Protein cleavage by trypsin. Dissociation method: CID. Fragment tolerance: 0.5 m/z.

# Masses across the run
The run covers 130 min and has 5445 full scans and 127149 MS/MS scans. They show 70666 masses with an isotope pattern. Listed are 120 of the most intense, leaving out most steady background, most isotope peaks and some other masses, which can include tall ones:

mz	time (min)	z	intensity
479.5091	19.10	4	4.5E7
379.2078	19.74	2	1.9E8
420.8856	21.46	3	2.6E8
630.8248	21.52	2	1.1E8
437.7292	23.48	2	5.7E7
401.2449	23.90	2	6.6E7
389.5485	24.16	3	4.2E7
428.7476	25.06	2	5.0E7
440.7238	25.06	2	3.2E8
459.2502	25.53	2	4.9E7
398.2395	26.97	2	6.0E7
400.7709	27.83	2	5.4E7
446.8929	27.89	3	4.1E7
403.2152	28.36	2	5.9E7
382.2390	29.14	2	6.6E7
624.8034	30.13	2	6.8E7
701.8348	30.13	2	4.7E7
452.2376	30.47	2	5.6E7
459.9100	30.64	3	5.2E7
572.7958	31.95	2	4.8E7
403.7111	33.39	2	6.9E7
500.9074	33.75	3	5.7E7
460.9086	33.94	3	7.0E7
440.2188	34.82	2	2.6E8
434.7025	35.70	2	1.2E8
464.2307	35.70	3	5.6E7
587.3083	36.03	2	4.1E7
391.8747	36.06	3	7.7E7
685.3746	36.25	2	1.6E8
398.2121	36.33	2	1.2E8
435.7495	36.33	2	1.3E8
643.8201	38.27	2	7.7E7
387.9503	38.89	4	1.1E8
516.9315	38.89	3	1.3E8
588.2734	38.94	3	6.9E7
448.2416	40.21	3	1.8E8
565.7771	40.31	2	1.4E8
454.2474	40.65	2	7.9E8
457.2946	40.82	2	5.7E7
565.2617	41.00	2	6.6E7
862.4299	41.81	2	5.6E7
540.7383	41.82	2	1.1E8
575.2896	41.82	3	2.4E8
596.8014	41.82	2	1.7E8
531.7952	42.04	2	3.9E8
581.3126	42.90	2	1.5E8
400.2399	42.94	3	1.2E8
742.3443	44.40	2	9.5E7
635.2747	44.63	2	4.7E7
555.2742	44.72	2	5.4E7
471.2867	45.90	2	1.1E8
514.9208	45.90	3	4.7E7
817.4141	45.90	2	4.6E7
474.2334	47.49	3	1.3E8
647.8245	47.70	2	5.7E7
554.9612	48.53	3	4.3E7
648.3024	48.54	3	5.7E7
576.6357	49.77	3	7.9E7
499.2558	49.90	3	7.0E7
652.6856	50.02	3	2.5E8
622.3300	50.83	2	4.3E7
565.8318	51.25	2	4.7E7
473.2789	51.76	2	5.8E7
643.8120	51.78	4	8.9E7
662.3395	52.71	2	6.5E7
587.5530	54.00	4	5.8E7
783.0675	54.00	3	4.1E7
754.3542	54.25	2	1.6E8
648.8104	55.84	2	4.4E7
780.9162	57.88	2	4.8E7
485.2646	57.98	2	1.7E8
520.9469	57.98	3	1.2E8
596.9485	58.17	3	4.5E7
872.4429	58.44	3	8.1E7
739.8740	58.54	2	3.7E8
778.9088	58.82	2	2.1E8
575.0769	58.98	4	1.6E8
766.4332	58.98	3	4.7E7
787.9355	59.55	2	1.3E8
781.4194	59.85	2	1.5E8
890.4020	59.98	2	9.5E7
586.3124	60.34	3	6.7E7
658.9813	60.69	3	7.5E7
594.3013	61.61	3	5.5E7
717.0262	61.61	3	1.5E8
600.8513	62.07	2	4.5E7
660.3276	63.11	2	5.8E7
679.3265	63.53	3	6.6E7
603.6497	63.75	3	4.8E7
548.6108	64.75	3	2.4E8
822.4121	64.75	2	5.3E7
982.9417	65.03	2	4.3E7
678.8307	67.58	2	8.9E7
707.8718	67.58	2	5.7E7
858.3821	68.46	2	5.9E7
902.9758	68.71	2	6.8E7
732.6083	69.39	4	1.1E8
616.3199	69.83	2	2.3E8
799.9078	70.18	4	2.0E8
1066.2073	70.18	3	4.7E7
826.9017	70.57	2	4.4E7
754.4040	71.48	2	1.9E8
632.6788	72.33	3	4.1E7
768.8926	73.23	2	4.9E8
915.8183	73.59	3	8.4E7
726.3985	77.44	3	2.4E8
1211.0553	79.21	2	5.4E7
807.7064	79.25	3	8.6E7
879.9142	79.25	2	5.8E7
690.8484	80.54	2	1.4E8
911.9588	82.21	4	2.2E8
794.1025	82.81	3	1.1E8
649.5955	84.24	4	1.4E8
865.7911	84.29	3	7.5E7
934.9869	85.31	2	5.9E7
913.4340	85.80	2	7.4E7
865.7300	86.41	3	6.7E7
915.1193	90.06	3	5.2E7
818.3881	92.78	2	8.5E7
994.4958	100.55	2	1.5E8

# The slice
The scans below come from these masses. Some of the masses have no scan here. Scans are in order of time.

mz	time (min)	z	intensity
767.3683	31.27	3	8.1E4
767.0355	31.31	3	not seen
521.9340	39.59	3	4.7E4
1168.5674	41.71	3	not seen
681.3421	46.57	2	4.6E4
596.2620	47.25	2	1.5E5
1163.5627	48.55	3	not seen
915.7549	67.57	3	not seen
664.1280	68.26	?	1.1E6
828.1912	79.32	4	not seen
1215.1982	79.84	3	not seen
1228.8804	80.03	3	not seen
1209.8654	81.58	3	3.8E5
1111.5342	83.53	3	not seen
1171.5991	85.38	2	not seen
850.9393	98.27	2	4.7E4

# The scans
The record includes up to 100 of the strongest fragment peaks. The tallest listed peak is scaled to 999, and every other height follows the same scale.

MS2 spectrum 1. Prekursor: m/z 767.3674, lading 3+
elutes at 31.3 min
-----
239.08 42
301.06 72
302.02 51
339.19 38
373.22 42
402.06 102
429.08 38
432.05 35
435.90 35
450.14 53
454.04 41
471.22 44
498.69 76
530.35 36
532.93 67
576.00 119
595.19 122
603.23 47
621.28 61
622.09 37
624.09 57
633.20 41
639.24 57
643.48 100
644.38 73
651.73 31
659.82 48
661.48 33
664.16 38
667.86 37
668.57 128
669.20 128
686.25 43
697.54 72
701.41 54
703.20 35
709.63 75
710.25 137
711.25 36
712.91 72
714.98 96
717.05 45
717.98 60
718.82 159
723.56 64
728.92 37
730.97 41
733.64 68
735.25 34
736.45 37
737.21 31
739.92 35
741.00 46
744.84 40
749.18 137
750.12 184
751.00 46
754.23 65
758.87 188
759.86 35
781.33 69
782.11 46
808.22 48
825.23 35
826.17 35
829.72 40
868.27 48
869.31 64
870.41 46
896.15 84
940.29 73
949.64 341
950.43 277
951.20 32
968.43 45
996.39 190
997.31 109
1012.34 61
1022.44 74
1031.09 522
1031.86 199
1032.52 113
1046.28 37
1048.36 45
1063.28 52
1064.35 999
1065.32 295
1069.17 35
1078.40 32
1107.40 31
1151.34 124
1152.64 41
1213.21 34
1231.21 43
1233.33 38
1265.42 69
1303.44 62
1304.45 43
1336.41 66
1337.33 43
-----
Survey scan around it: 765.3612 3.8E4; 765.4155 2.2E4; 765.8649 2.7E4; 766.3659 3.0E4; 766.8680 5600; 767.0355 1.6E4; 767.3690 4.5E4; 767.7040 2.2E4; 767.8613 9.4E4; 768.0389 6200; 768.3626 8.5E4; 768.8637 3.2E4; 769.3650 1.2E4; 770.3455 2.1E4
Interpreted peaks:
* 1031.09 = y17++
* 949.64 = y16++
* 996.39 = y8
* 997.31 = y8 iso1
* 402.06 = b3
* 643.48 = b11-H2O++ or y5
* 1303.44 = b11
* 1012.34 = b9
* 1304.45 = b11 iso1
* 239.08 = b2
* 826.17 = b7
Rank 1: THYPAQQGEYQPQQPVYHK isolated at M+1
Probability: 30%
Lower-ranked matches: another sequence or form, 70%

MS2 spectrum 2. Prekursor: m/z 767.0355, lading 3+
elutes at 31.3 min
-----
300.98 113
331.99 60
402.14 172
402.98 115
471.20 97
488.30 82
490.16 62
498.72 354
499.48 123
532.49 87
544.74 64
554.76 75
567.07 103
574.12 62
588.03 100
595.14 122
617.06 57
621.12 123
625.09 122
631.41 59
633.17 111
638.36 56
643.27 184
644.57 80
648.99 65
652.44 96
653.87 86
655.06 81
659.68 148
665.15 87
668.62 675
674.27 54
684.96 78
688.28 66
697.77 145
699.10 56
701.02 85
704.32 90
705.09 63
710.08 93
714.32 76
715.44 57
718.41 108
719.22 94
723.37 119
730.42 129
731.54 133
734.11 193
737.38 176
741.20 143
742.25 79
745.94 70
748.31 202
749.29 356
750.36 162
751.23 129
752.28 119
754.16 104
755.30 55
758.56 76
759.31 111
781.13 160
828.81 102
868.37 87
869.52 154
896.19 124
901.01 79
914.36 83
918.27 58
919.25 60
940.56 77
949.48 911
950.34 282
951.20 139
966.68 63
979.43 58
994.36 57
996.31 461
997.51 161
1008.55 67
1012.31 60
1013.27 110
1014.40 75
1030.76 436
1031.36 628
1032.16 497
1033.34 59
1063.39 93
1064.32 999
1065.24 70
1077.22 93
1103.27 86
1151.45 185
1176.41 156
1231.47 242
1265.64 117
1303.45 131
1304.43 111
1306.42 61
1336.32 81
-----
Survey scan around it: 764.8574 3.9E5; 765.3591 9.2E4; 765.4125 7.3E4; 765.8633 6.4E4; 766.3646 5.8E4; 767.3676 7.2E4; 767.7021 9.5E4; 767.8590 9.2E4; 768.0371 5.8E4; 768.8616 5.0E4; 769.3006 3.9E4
Interpreted peaks:
* 949.48 = y16++
* 1031.36 = y17++
* 996.31 = y8
* 498.72 = y8++
* 643.27 = y5
* 737.38 = y12++
* 402.14 = b3
* 1303.45 = b11
* 1304.43 = b11 iso1
* 828.81 = b14++
* 652.44 = b11++
* 1077.22 = b18++
* 701.02 = b12++
* 644.57 = y10++
* 901.01 = y15++
* 1008.55 = b17++
* 1012.31 = b9
* 979.43 = y8-NH3
* 994.36 = b9-H2O
Rank 1: THYPAQQGEYQPQQPVYHK
Probability: 99%

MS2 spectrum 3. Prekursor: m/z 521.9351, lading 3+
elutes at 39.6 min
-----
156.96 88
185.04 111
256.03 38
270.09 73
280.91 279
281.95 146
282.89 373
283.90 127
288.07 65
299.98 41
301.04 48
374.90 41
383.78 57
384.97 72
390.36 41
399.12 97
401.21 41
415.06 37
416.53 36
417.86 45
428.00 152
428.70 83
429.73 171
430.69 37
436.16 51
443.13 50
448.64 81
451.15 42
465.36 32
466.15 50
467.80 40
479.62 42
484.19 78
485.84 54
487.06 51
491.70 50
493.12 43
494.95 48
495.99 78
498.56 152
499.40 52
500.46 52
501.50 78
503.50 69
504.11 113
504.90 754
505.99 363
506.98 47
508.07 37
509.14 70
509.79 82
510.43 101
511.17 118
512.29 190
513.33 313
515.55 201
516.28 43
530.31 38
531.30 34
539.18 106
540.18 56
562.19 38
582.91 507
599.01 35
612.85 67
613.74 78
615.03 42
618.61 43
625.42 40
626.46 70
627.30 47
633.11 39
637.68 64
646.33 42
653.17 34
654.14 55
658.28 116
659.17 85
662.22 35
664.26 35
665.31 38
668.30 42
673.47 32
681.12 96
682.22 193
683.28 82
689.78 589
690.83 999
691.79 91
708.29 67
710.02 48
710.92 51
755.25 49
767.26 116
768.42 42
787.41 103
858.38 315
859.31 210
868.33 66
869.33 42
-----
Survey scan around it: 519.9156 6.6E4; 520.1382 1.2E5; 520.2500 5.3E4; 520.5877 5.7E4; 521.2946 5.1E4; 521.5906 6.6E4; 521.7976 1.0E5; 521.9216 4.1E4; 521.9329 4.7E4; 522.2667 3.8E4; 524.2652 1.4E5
Interpreted peaks:
* 513.33 = b10++
* 767.26 = b8
* 504.11 = b10-H2O++
* 539.18 = y5
* 399.12 = y7++
* 448.64 = b9++
* 668.30 = y6
* 768.42 = b8 iso1
Rank 1: APAEEVGIEEPPPTK
Probability: 90%

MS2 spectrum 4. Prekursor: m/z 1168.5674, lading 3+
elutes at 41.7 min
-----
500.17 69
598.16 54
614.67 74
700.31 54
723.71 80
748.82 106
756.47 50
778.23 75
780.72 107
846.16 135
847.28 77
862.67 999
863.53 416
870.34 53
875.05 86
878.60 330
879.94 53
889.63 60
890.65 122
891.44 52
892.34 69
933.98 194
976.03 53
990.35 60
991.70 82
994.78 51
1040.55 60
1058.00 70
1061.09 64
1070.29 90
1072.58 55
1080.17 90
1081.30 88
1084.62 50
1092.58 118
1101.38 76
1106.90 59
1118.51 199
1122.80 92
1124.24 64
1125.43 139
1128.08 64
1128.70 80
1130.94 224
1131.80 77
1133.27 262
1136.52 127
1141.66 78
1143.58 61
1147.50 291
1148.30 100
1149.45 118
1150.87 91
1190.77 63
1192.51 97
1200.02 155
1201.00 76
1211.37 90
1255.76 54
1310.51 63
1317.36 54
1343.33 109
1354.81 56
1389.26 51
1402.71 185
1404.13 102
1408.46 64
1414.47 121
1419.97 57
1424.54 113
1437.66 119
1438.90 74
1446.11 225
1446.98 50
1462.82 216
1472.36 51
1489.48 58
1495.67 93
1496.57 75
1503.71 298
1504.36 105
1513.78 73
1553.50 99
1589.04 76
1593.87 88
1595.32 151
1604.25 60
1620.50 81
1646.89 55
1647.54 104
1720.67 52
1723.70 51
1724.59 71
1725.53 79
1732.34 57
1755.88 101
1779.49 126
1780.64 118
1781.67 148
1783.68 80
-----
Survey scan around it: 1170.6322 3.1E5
Interpreted peaks:
* 878.60 = y17++
* 1503.71 = y28++
* 1446.11 = y27++
* 1402.71 = y26++
* 1200.02 = y23++
* 1136.52 = y22++
* 1092.58 = y21++
* 780.72 = y15++
* 1647.54 = y31++
* 1755.88 = y17
* 1553.50 = y29++
* 875.05 = b16++
* 700.31 = b7
Rank 1: IPSTVDSNYQQSSVNQPVNAM(ox)SSQAANARPTPK
Probability: 90%

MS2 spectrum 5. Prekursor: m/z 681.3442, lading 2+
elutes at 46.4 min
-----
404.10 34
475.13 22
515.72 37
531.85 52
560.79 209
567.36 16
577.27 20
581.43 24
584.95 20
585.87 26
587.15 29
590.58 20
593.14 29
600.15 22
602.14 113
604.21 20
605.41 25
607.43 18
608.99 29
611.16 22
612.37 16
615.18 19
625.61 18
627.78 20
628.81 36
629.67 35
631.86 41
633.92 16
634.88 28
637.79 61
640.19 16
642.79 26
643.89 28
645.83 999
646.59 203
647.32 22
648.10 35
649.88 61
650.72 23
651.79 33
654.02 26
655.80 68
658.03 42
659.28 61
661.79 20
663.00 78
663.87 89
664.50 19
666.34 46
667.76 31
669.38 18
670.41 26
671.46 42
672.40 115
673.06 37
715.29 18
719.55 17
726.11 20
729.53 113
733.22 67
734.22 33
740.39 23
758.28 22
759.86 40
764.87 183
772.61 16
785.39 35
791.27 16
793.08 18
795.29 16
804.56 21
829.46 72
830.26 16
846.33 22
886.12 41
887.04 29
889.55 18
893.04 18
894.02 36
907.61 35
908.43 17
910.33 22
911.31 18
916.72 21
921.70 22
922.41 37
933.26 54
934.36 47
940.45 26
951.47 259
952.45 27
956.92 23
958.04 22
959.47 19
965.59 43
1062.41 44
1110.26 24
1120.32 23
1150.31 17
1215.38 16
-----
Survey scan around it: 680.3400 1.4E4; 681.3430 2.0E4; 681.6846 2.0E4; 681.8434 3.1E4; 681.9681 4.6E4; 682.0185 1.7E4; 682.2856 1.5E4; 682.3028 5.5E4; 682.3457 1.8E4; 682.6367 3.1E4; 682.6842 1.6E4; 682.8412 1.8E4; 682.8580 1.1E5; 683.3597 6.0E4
Interpreted peaks:
* 672.40 = prec-H2O++
* 733.22 = y7
* 1062.41 = y10
* 404.10 = y4
* 734.22 = y7 iso1
* 587.15 = y6-NH3
* 611.16 = b6-H2O
* 758.28 = b7
* 475.13 = y5
* 846.33 = y8
Rank 1: EAVESLEEAGLSK
Probability: 90%

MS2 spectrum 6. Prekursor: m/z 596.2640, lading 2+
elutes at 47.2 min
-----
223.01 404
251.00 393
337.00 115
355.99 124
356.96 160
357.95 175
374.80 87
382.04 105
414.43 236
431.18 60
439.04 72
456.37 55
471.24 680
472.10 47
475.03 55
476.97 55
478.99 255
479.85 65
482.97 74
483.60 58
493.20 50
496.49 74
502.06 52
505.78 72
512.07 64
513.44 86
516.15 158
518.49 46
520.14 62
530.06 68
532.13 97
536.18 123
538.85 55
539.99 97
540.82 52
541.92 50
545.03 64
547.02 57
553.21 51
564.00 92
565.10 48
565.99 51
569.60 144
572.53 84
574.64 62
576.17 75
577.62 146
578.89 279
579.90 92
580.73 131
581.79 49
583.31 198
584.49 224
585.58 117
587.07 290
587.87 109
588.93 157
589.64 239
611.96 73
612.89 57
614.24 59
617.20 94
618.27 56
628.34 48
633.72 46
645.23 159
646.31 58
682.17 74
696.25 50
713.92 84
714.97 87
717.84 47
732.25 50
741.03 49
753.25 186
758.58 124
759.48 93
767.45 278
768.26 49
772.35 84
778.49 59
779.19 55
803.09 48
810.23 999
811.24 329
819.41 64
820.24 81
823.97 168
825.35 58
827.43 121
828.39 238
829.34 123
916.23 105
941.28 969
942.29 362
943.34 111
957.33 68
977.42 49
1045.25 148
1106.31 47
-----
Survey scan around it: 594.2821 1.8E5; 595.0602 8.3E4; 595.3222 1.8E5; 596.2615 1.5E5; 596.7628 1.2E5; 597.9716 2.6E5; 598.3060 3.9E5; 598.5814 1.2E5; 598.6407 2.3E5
Interpreted peaks:
* 810.23 = y7
* 941.28 = y8
* 471.24 = y8++
* 223.01 = a2
* 251.00 = b2
* 942.29 = y8 iso1
* 811.24 = y7 iso1
* 587.07 = prec-H2O++
* 753.25 = y6
* 1045.25 = b9
* 536.18 = y4
* 382.04 = b3
* 916.23 = b8
* 439.04 = b4
* 696.25 = y5
* 803.09 = b7
Rank 1: SYMGGC(cam)FLEK
Probability: 99%

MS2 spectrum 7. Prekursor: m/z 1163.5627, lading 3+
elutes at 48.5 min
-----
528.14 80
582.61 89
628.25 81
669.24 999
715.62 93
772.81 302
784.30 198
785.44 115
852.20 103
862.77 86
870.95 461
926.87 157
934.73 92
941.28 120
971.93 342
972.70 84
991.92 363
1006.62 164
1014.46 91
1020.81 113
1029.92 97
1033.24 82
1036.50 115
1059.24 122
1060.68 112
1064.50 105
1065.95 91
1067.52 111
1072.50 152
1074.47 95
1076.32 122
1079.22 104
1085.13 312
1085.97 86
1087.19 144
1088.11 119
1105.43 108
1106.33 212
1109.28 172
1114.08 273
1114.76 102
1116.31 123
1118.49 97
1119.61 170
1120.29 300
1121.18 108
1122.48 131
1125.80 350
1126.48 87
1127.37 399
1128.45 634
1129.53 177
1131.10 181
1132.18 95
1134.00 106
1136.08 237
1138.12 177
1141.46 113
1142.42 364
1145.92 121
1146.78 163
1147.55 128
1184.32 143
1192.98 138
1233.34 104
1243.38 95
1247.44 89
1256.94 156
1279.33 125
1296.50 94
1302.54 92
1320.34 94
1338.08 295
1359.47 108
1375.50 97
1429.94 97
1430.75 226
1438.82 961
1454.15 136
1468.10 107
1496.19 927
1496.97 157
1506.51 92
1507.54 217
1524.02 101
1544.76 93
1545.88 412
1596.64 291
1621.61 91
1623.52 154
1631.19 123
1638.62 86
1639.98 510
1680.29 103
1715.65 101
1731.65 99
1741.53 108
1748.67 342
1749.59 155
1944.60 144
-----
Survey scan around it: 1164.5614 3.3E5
Compared with scan 4, this peptide measures about 15.01 Da lighter. Moved by the same mass, divided by the ion's charge: that scan's y15++ to 772.81, y17++ to 870.95, y21++ to 1085.13, y23++ to 1192.98, y27++ to 1438.82.
Interpreted peaks:
* 669.24 = y6
* 1438.82 = y27++
* 1496.19 = y28++
* 1128.45 = y22++
* 1639.98 = y31++
* 870.95 = y17++
* 1545.88 = y29++
* 991.92 = y19++
* 1125.80 = y32+++
* 1748.67 = b16
* 1085.13 = y21++
* 772.81 = y15++
* 1338.08 = y25++
* 1596.64 = y30++
* 1430.75 = y14
* 784.30 = y7
* 1131.10 = b21++
* 1749.59 = b16 iso1
* 1623.52 = b31++
* 1192.98 = y23++
* 785.44 = y7 iso1
* 1036.50 = y10-H2O
* 1141.46 = y11
* 1105.43 = b10
* 1359.47 = y13
* 1233.34 = b11
* 1524.02 = b29++
* 1029.92 = b19++
* 1320.34 = b12
* 1544.76 = y15
* 1506.51 = b14
* 934.73 = y18++
* 1302.54 = b12-H2O
Rank 1: IPSTVDSNYQQSSVNQPVNAMSSQAAN(deam)ARPTPK
Probability: 85%
Lower-ranked matches: another sequence or form, 15%

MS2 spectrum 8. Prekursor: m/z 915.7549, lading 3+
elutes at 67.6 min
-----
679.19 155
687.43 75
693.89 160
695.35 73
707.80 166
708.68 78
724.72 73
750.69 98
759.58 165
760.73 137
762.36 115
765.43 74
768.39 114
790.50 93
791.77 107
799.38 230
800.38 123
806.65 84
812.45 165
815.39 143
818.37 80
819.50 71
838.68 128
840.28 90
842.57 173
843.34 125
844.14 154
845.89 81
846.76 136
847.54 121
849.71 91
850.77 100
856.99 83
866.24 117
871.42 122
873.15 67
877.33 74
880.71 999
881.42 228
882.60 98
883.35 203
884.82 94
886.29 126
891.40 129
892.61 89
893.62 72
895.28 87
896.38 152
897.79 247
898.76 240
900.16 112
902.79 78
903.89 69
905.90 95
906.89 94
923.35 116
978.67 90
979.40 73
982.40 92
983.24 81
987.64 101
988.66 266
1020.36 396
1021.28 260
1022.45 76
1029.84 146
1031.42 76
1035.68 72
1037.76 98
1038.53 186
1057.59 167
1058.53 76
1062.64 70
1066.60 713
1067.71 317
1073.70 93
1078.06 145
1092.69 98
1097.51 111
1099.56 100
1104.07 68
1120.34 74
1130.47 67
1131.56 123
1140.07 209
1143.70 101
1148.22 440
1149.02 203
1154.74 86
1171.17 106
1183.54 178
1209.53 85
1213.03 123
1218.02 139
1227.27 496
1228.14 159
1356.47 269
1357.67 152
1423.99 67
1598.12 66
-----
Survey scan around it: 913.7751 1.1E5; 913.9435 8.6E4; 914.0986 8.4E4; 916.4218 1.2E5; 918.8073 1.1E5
Interpreted peaks:
* 880.71 = b15++
* 1066.60 = y19++
* 1227.27 = y22++
* 1148.22 = y20++
* 799.38 = y14++
* 883.35 = b8-NH3
* 1183.54 = y21++
* 1213.03 = b21++
* 923.35 = y16++
* 987.64 = y17++
* 1099.56 = y10
* 1130.47 = b10-H2O
Rank 1: YESAYGTQFTPC(cam)QLLLDHANN(deam)SSK
Probability: 45%
Lower-ranked matches: YESAYGTQFTPC(cam)QLLLDHAN(deam)NSSK, 45%

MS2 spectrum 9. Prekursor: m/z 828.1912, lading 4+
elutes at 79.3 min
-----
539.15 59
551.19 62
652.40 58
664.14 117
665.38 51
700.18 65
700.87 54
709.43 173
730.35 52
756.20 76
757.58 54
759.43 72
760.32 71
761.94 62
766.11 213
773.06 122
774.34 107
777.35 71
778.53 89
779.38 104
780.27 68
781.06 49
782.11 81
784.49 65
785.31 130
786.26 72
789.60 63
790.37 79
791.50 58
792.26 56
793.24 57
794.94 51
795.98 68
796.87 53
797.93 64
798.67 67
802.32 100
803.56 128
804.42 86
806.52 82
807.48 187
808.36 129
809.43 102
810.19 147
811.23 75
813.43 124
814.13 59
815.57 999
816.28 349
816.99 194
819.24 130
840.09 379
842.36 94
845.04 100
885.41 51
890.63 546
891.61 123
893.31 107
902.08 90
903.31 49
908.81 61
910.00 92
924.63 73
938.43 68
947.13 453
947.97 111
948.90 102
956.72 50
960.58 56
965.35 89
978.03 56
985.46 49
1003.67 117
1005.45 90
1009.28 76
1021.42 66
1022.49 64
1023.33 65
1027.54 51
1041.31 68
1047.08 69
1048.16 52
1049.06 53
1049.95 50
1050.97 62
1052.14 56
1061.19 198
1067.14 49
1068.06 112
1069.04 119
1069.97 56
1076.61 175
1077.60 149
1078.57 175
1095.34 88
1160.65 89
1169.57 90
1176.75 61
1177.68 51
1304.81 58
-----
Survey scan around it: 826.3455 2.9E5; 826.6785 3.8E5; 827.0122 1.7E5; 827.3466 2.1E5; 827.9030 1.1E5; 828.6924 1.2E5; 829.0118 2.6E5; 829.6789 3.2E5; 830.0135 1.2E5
Interpreted peaks:
* 890.63 = y16++ or y23+++
* 947.13 = y17++
* 840.09 = y15++
* 816.28 = b14++
* 766.11 = b13++
* 1061.19 = y19++
* 709.43 = b12++
* 1003.67 = y18++
* 759.43 = y7
Rank 1: GNLEQVKEYQDLLTPLLHQTTEGYPVVPK
Probability: 99%

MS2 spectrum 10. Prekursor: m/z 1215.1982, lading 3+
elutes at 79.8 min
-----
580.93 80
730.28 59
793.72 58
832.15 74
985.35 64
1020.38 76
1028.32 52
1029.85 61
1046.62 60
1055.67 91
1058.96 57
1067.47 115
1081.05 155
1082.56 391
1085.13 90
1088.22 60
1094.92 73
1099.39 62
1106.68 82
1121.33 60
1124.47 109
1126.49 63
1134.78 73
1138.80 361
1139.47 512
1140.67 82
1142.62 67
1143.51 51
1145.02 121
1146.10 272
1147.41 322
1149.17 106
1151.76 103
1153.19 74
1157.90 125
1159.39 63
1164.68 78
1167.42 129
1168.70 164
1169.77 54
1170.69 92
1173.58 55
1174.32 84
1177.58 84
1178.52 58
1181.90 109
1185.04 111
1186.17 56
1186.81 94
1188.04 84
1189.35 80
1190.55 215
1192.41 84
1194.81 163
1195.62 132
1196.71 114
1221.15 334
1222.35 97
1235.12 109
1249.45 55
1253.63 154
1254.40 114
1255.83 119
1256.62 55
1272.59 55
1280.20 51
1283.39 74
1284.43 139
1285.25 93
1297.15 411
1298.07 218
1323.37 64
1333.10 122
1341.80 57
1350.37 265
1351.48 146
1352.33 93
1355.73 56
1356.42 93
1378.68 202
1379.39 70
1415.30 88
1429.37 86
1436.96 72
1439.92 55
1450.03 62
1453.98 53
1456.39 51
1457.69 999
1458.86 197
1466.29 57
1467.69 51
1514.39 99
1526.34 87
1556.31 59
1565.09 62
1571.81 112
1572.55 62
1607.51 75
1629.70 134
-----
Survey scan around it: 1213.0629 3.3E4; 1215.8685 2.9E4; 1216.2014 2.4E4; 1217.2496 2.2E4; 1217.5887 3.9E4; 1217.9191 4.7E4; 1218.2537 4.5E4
Interpreted peaks:
* 1457.69 = y26++
* 1139.47 = y31+++
* 1297.15 = y23++
* 1378.68 = y24++
* 1253.63 = y22++
* 1629.70 = y29++
* 1145.02 = y20++
* 1571.81 = y28++
* 1514.39 = y27++
* 1356.42 = b13
* 1429.37 = y25++
* 1094.92 = y19++
* 730.28 = b7
* 1341.80 = y10
Rank 1: DLGTDDLGTYSCDVTDTDGIASSYLIDEEEM(ox)KR
Probability: 90%

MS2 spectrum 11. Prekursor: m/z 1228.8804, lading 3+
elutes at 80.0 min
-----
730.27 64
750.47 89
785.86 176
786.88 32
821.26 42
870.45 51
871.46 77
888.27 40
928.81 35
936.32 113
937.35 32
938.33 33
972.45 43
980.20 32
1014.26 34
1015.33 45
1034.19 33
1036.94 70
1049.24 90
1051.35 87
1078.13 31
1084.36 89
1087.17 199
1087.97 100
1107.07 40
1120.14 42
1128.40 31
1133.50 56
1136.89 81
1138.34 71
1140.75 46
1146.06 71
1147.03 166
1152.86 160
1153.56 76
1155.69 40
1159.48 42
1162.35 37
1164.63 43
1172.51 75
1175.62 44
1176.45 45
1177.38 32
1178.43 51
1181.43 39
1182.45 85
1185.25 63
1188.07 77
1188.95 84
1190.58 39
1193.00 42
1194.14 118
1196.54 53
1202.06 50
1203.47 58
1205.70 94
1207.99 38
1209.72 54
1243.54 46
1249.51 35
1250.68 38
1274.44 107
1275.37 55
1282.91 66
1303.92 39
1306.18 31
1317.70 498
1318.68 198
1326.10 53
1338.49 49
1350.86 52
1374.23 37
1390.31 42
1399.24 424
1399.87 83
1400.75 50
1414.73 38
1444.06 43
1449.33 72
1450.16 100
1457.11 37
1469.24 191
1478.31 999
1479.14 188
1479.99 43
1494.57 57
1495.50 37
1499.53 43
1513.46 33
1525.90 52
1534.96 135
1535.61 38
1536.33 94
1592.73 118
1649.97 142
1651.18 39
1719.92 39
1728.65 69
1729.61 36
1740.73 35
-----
Against scan 10, the neutral mass is about 41.05 Da heavier. The peaks in common include scan 10's b7. Moved by the same mass, divided by the ion's charge: scan 10's y22++ to 1274.44, y23++ to 1317.70, y24++ to 1399.24, y26++ to 1478.31, y27++ to 1534.96.
Interpreted peaks:
* 1478.31 = y26++
* 1317.70 = y23++
* 1399.24 = y24++
* 1087.17 = y19++
* 1469.24 = y26-H2O++
* 785.86 = y13++
* 1152.86 = y31+++
* 1649.97 = y29++
* 1534.96 = y27++
* 1194.14 = y21++
* 936.32 = y7
* 1274.44 = y22++
* 1049.24 = y8 or b20-H2O++
* 750.47 = y12++
* 1084.36 = b21-H2O++
* 1051.35 = b10
* 1136.89 = b22++ or y20++
* 1138.34 = b11
* 730.27 = b7
* 1494.57 = b14-H2O
* 1499.53 = y12
* 821.26 = y6
* 888.27 = b9
* 1162.35 = y9
* 1495.50 = b14-H2O iso1
* 1740.73 = y15
* 937.35 = y7 iso1
Rank 1: DLGTDDLGTYSC(cam)DVTDTDGIASSYLIDEEEMKR
Probability: 90%

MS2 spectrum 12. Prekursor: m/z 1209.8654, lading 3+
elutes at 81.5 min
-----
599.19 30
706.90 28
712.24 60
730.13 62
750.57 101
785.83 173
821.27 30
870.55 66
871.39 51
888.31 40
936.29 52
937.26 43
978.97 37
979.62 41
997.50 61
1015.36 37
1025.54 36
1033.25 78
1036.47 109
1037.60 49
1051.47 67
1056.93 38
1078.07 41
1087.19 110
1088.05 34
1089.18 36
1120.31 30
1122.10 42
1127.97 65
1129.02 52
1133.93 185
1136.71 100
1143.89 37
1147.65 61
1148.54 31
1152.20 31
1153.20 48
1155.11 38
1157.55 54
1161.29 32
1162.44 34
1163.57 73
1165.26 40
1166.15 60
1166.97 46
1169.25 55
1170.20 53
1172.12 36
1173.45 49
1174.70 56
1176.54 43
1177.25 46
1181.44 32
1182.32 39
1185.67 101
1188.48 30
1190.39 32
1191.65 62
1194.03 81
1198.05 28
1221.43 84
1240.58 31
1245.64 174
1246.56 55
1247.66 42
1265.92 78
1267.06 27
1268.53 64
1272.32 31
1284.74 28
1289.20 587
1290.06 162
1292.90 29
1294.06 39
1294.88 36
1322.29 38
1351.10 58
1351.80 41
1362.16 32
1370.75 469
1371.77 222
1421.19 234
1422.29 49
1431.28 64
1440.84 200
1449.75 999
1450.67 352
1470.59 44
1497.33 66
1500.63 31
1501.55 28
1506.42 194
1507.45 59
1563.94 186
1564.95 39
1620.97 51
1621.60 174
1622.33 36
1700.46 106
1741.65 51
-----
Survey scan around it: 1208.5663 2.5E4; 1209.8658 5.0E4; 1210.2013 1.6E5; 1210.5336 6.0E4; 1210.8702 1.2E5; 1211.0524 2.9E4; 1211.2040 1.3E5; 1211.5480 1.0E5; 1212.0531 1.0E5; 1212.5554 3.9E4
Relative to scan 11, this peptide measures about 57.05 Da lighter. The peaks in common include that scan's b9, b10, y6, y9, y12++, y13++, y19++ and y21++. Moved by the same mass, divided by the ion's charge: that scan's y22++ to 1245.64, y23++ to 1289.20, y24++ to 1370.75, y26++ to 1449.75, y27++ to 1506.42.
Interpreted peaks:
* 1449.75 = y26++
* 1289.20 = y23++
* 1370.75 = y24++
* 1421.19 = y25++
* 1440.84 = y26-H2O++
* 1506.42 = y27++
* 1563.94 = y28++
* 1133.93 = y31+++
* 1245.64 = y22++
* 1621.60 = y29++
* 785.83 = y13++
* 1087.19 = y19++
* 1036.47 = y18++
* 1700.46 = y31++
* 750.57 = y12++
* 1136.71 = y20++
* 1194.03 = y21++
* 1051.47 = b10
* 888.31 = b9
* 978.97 = y17++
* 1162.44 = y9
* 821.27 = y6
* 599.19 = b6-H2O
Rank 1: DLGTDDLGTYSCDVTDTDGIASSYLIDEEEMKR
Probability: 99%

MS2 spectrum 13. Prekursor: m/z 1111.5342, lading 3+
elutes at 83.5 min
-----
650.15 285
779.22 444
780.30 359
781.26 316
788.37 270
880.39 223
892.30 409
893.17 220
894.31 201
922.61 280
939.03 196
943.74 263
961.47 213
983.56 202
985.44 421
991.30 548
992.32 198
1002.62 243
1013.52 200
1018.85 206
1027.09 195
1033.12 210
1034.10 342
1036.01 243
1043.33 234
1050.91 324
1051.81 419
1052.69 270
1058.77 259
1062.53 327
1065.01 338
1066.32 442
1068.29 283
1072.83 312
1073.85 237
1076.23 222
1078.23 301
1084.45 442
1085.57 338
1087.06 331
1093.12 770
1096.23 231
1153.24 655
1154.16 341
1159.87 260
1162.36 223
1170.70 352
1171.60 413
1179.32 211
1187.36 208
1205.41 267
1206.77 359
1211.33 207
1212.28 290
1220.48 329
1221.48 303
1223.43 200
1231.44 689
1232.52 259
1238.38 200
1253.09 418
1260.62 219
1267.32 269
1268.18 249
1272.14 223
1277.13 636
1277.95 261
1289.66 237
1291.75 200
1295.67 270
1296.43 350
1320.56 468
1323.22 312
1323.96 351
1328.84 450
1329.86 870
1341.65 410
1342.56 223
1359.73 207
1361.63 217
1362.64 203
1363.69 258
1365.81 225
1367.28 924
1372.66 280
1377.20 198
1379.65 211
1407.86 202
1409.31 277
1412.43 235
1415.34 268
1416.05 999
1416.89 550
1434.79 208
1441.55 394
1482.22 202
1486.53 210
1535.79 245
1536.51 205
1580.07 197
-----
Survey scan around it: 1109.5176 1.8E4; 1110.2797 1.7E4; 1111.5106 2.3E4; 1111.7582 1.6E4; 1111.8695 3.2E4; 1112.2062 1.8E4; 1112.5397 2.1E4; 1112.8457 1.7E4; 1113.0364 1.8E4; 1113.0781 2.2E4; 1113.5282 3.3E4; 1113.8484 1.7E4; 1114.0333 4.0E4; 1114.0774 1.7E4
Interpreted peaks:
* 1277.13 = b23++
* 991.30 = y8
* 779.22 = y6
* 985.44 = b17++
* 1341.65 = b24++
* 892.30 = y7
* 1220.48 = b22++
* 1062.53 = y9
* 650.15 = y5
* 1363.69 = y12
* 1535.79 = b27++
* 893.17 = y7 iso1
* 1033.12 = y18++
* 992.32 = y8 iso1
Rank 1: EPPVEFTKPLEDQTVEEEATAVLEC(cam)EVSR isolated at M+1
Probability: 80%
Lower-ranked matches: another sequence or form, 20%

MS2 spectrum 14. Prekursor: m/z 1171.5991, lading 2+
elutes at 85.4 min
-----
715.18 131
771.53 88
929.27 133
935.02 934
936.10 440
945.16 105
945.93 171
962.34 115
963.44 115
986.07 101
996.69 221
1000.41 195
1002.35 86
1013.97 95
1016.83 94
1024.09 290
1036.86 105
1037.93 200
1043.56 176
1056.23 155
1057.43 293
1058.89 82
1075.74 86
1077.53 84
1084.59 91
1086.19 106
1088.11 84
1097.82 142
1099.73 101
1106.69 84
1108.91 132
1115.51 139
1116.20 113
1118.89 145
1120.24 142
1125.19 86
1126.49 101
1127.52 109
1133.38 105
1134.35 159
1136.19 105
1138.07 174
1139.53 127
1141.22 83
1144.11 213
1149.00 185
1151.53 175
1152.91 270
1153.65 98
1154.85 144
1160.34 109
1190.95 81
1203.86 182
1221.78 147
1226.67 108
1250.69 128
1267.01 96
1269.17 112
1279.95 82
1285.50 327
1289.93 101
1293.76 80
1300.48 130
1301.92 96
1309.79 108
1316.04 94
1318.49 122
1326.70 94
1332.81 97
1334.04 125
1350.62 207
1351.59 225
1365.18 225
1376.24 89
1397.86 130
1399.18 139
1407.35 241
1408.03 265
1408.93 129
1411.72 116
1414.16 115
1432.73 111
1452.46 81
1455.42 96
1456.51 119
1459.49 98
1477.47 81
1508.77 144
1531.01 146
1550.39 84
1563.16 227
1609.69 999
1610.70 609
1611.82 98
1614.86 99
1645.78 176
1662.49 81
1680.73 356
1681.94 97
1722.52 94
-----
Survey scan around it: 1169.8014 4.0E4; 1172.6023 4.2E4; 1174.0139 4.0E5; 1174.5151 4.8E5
Interpreted peaks:
* 1609.69 = y14
* 1610.70 = y14 iso1
* 1680.73 = y15
* 1285.50 = y11
* 1057.43 = b11
* 1043.56 = y9
* 715.18 = b8-H2O
Rank 1: VGDEGGFAPNILENNEALELLK
Probability: 35%
Lower-ranked matches: another sequence or form, 65%

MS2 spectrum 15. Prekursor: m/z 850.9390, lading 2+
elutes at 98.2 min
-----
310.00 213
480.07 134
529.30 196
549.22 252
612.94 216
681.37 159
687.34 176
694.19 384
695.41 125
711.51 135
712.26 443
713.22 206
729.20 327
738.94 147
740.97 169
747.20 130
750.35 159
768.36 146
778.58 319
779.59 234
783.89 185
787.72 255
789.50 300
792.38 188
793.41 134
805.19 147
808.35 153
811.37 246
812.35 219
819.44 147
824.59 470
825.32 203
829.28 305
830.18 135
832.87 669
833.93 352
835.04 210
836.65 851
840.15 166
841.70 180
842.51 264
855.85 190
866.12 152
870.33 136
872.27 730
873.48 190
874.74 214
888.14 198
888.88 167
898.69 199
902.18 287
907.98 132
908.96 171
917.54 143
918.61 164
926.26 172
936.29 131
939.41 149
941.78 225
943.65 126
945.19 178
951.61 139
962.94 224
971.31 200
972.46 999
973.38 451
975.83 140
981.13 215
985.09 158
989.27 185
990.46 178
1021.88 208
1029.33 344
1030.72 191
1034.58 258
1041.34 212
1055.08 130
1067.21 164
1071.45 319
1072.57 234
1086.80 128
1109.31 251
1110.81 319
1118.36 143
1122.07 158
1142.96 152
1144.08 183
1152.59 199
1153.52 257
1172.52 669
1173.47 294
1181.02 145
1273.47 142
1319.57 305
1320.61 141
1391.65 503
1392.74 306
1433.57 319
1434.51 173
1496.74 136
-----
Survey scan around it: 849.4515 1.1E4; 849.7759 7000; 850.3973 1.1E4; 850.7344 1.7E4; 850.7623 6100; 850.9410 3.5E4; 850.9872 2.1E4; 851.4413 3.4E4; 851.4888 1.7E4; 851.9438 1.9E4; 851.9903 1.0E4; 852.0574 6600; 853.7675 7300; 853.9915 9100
Interpreted peaks:
* 972.46 = y8
* 1172.52 = y10
* 973.38 = y8 iso1
* 712.26 = y6
* 694.19 = y6-H2O
* 729.20 = b7
* 1071.45 = y9
* 1433.57 = y12
* 1319.57 = y11
* 1173.47 = y10 iso1
* 1072.57 = y9 iso1
* 713.22 = y6 iso1
* 825.32 = y7
* 529.30 = b5
* 1434.51 = y12 iso1
* 808.35 = y7-NH3
* 1320.61 = y11 iso1
* 480.07 = y4
Rank 1: GPINFTVFLTMFGEK
Probability: 98%

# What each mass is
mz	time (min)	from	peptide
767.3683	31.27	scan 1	THYPAQQGEYQPQQPVYHK isolated at M+1 (only a guess)
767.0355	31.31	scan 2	THYPAQQGEYQPQQPVYHK
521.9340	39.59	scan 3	APAEEVGIEEPPPTK
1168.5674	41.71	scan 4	IPSTVDSNYQQSSVNQPVNAM(ox)SSQAANARPTPK
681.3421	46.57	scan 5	EAVESLEEAGLSK
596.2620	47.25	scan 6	SYMGGC(cam)FLEK
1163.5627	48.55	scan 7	IPSTVDSNYQQSSVNQPVNAMSSQAAN(deam)ARPTPK
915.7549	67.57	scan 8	YESAYGTQFTPC(cam)QLLLDHANN(deam)SSK (site uncertain)
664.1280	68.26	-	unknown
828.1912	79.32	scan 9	GNLEQVKEYQDLLTPLLHQTTEGYPVVPK
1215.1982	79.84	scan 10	DLGTDDLGTYSCDVTDTDGIASSYLIDEEEM(ox)KR
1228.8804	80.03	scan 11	DLGTDDLGTYSC(cam)DVTDTDGIASSYLIDEEEMKR
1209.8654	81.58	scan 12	DLGTDDLGTYSCDVTDTDGIASSYLIDEEEMKR
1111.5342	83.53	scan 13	EPPVEFTKPLEDQTVEEEATAVLEC(cam)EVSR isolated at M+1 (uncertain)
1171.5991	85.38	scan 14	VGDEGGFAPNILENNEALELLK (only a guess)
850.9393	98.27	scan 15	GPINFTVFLTMFGEK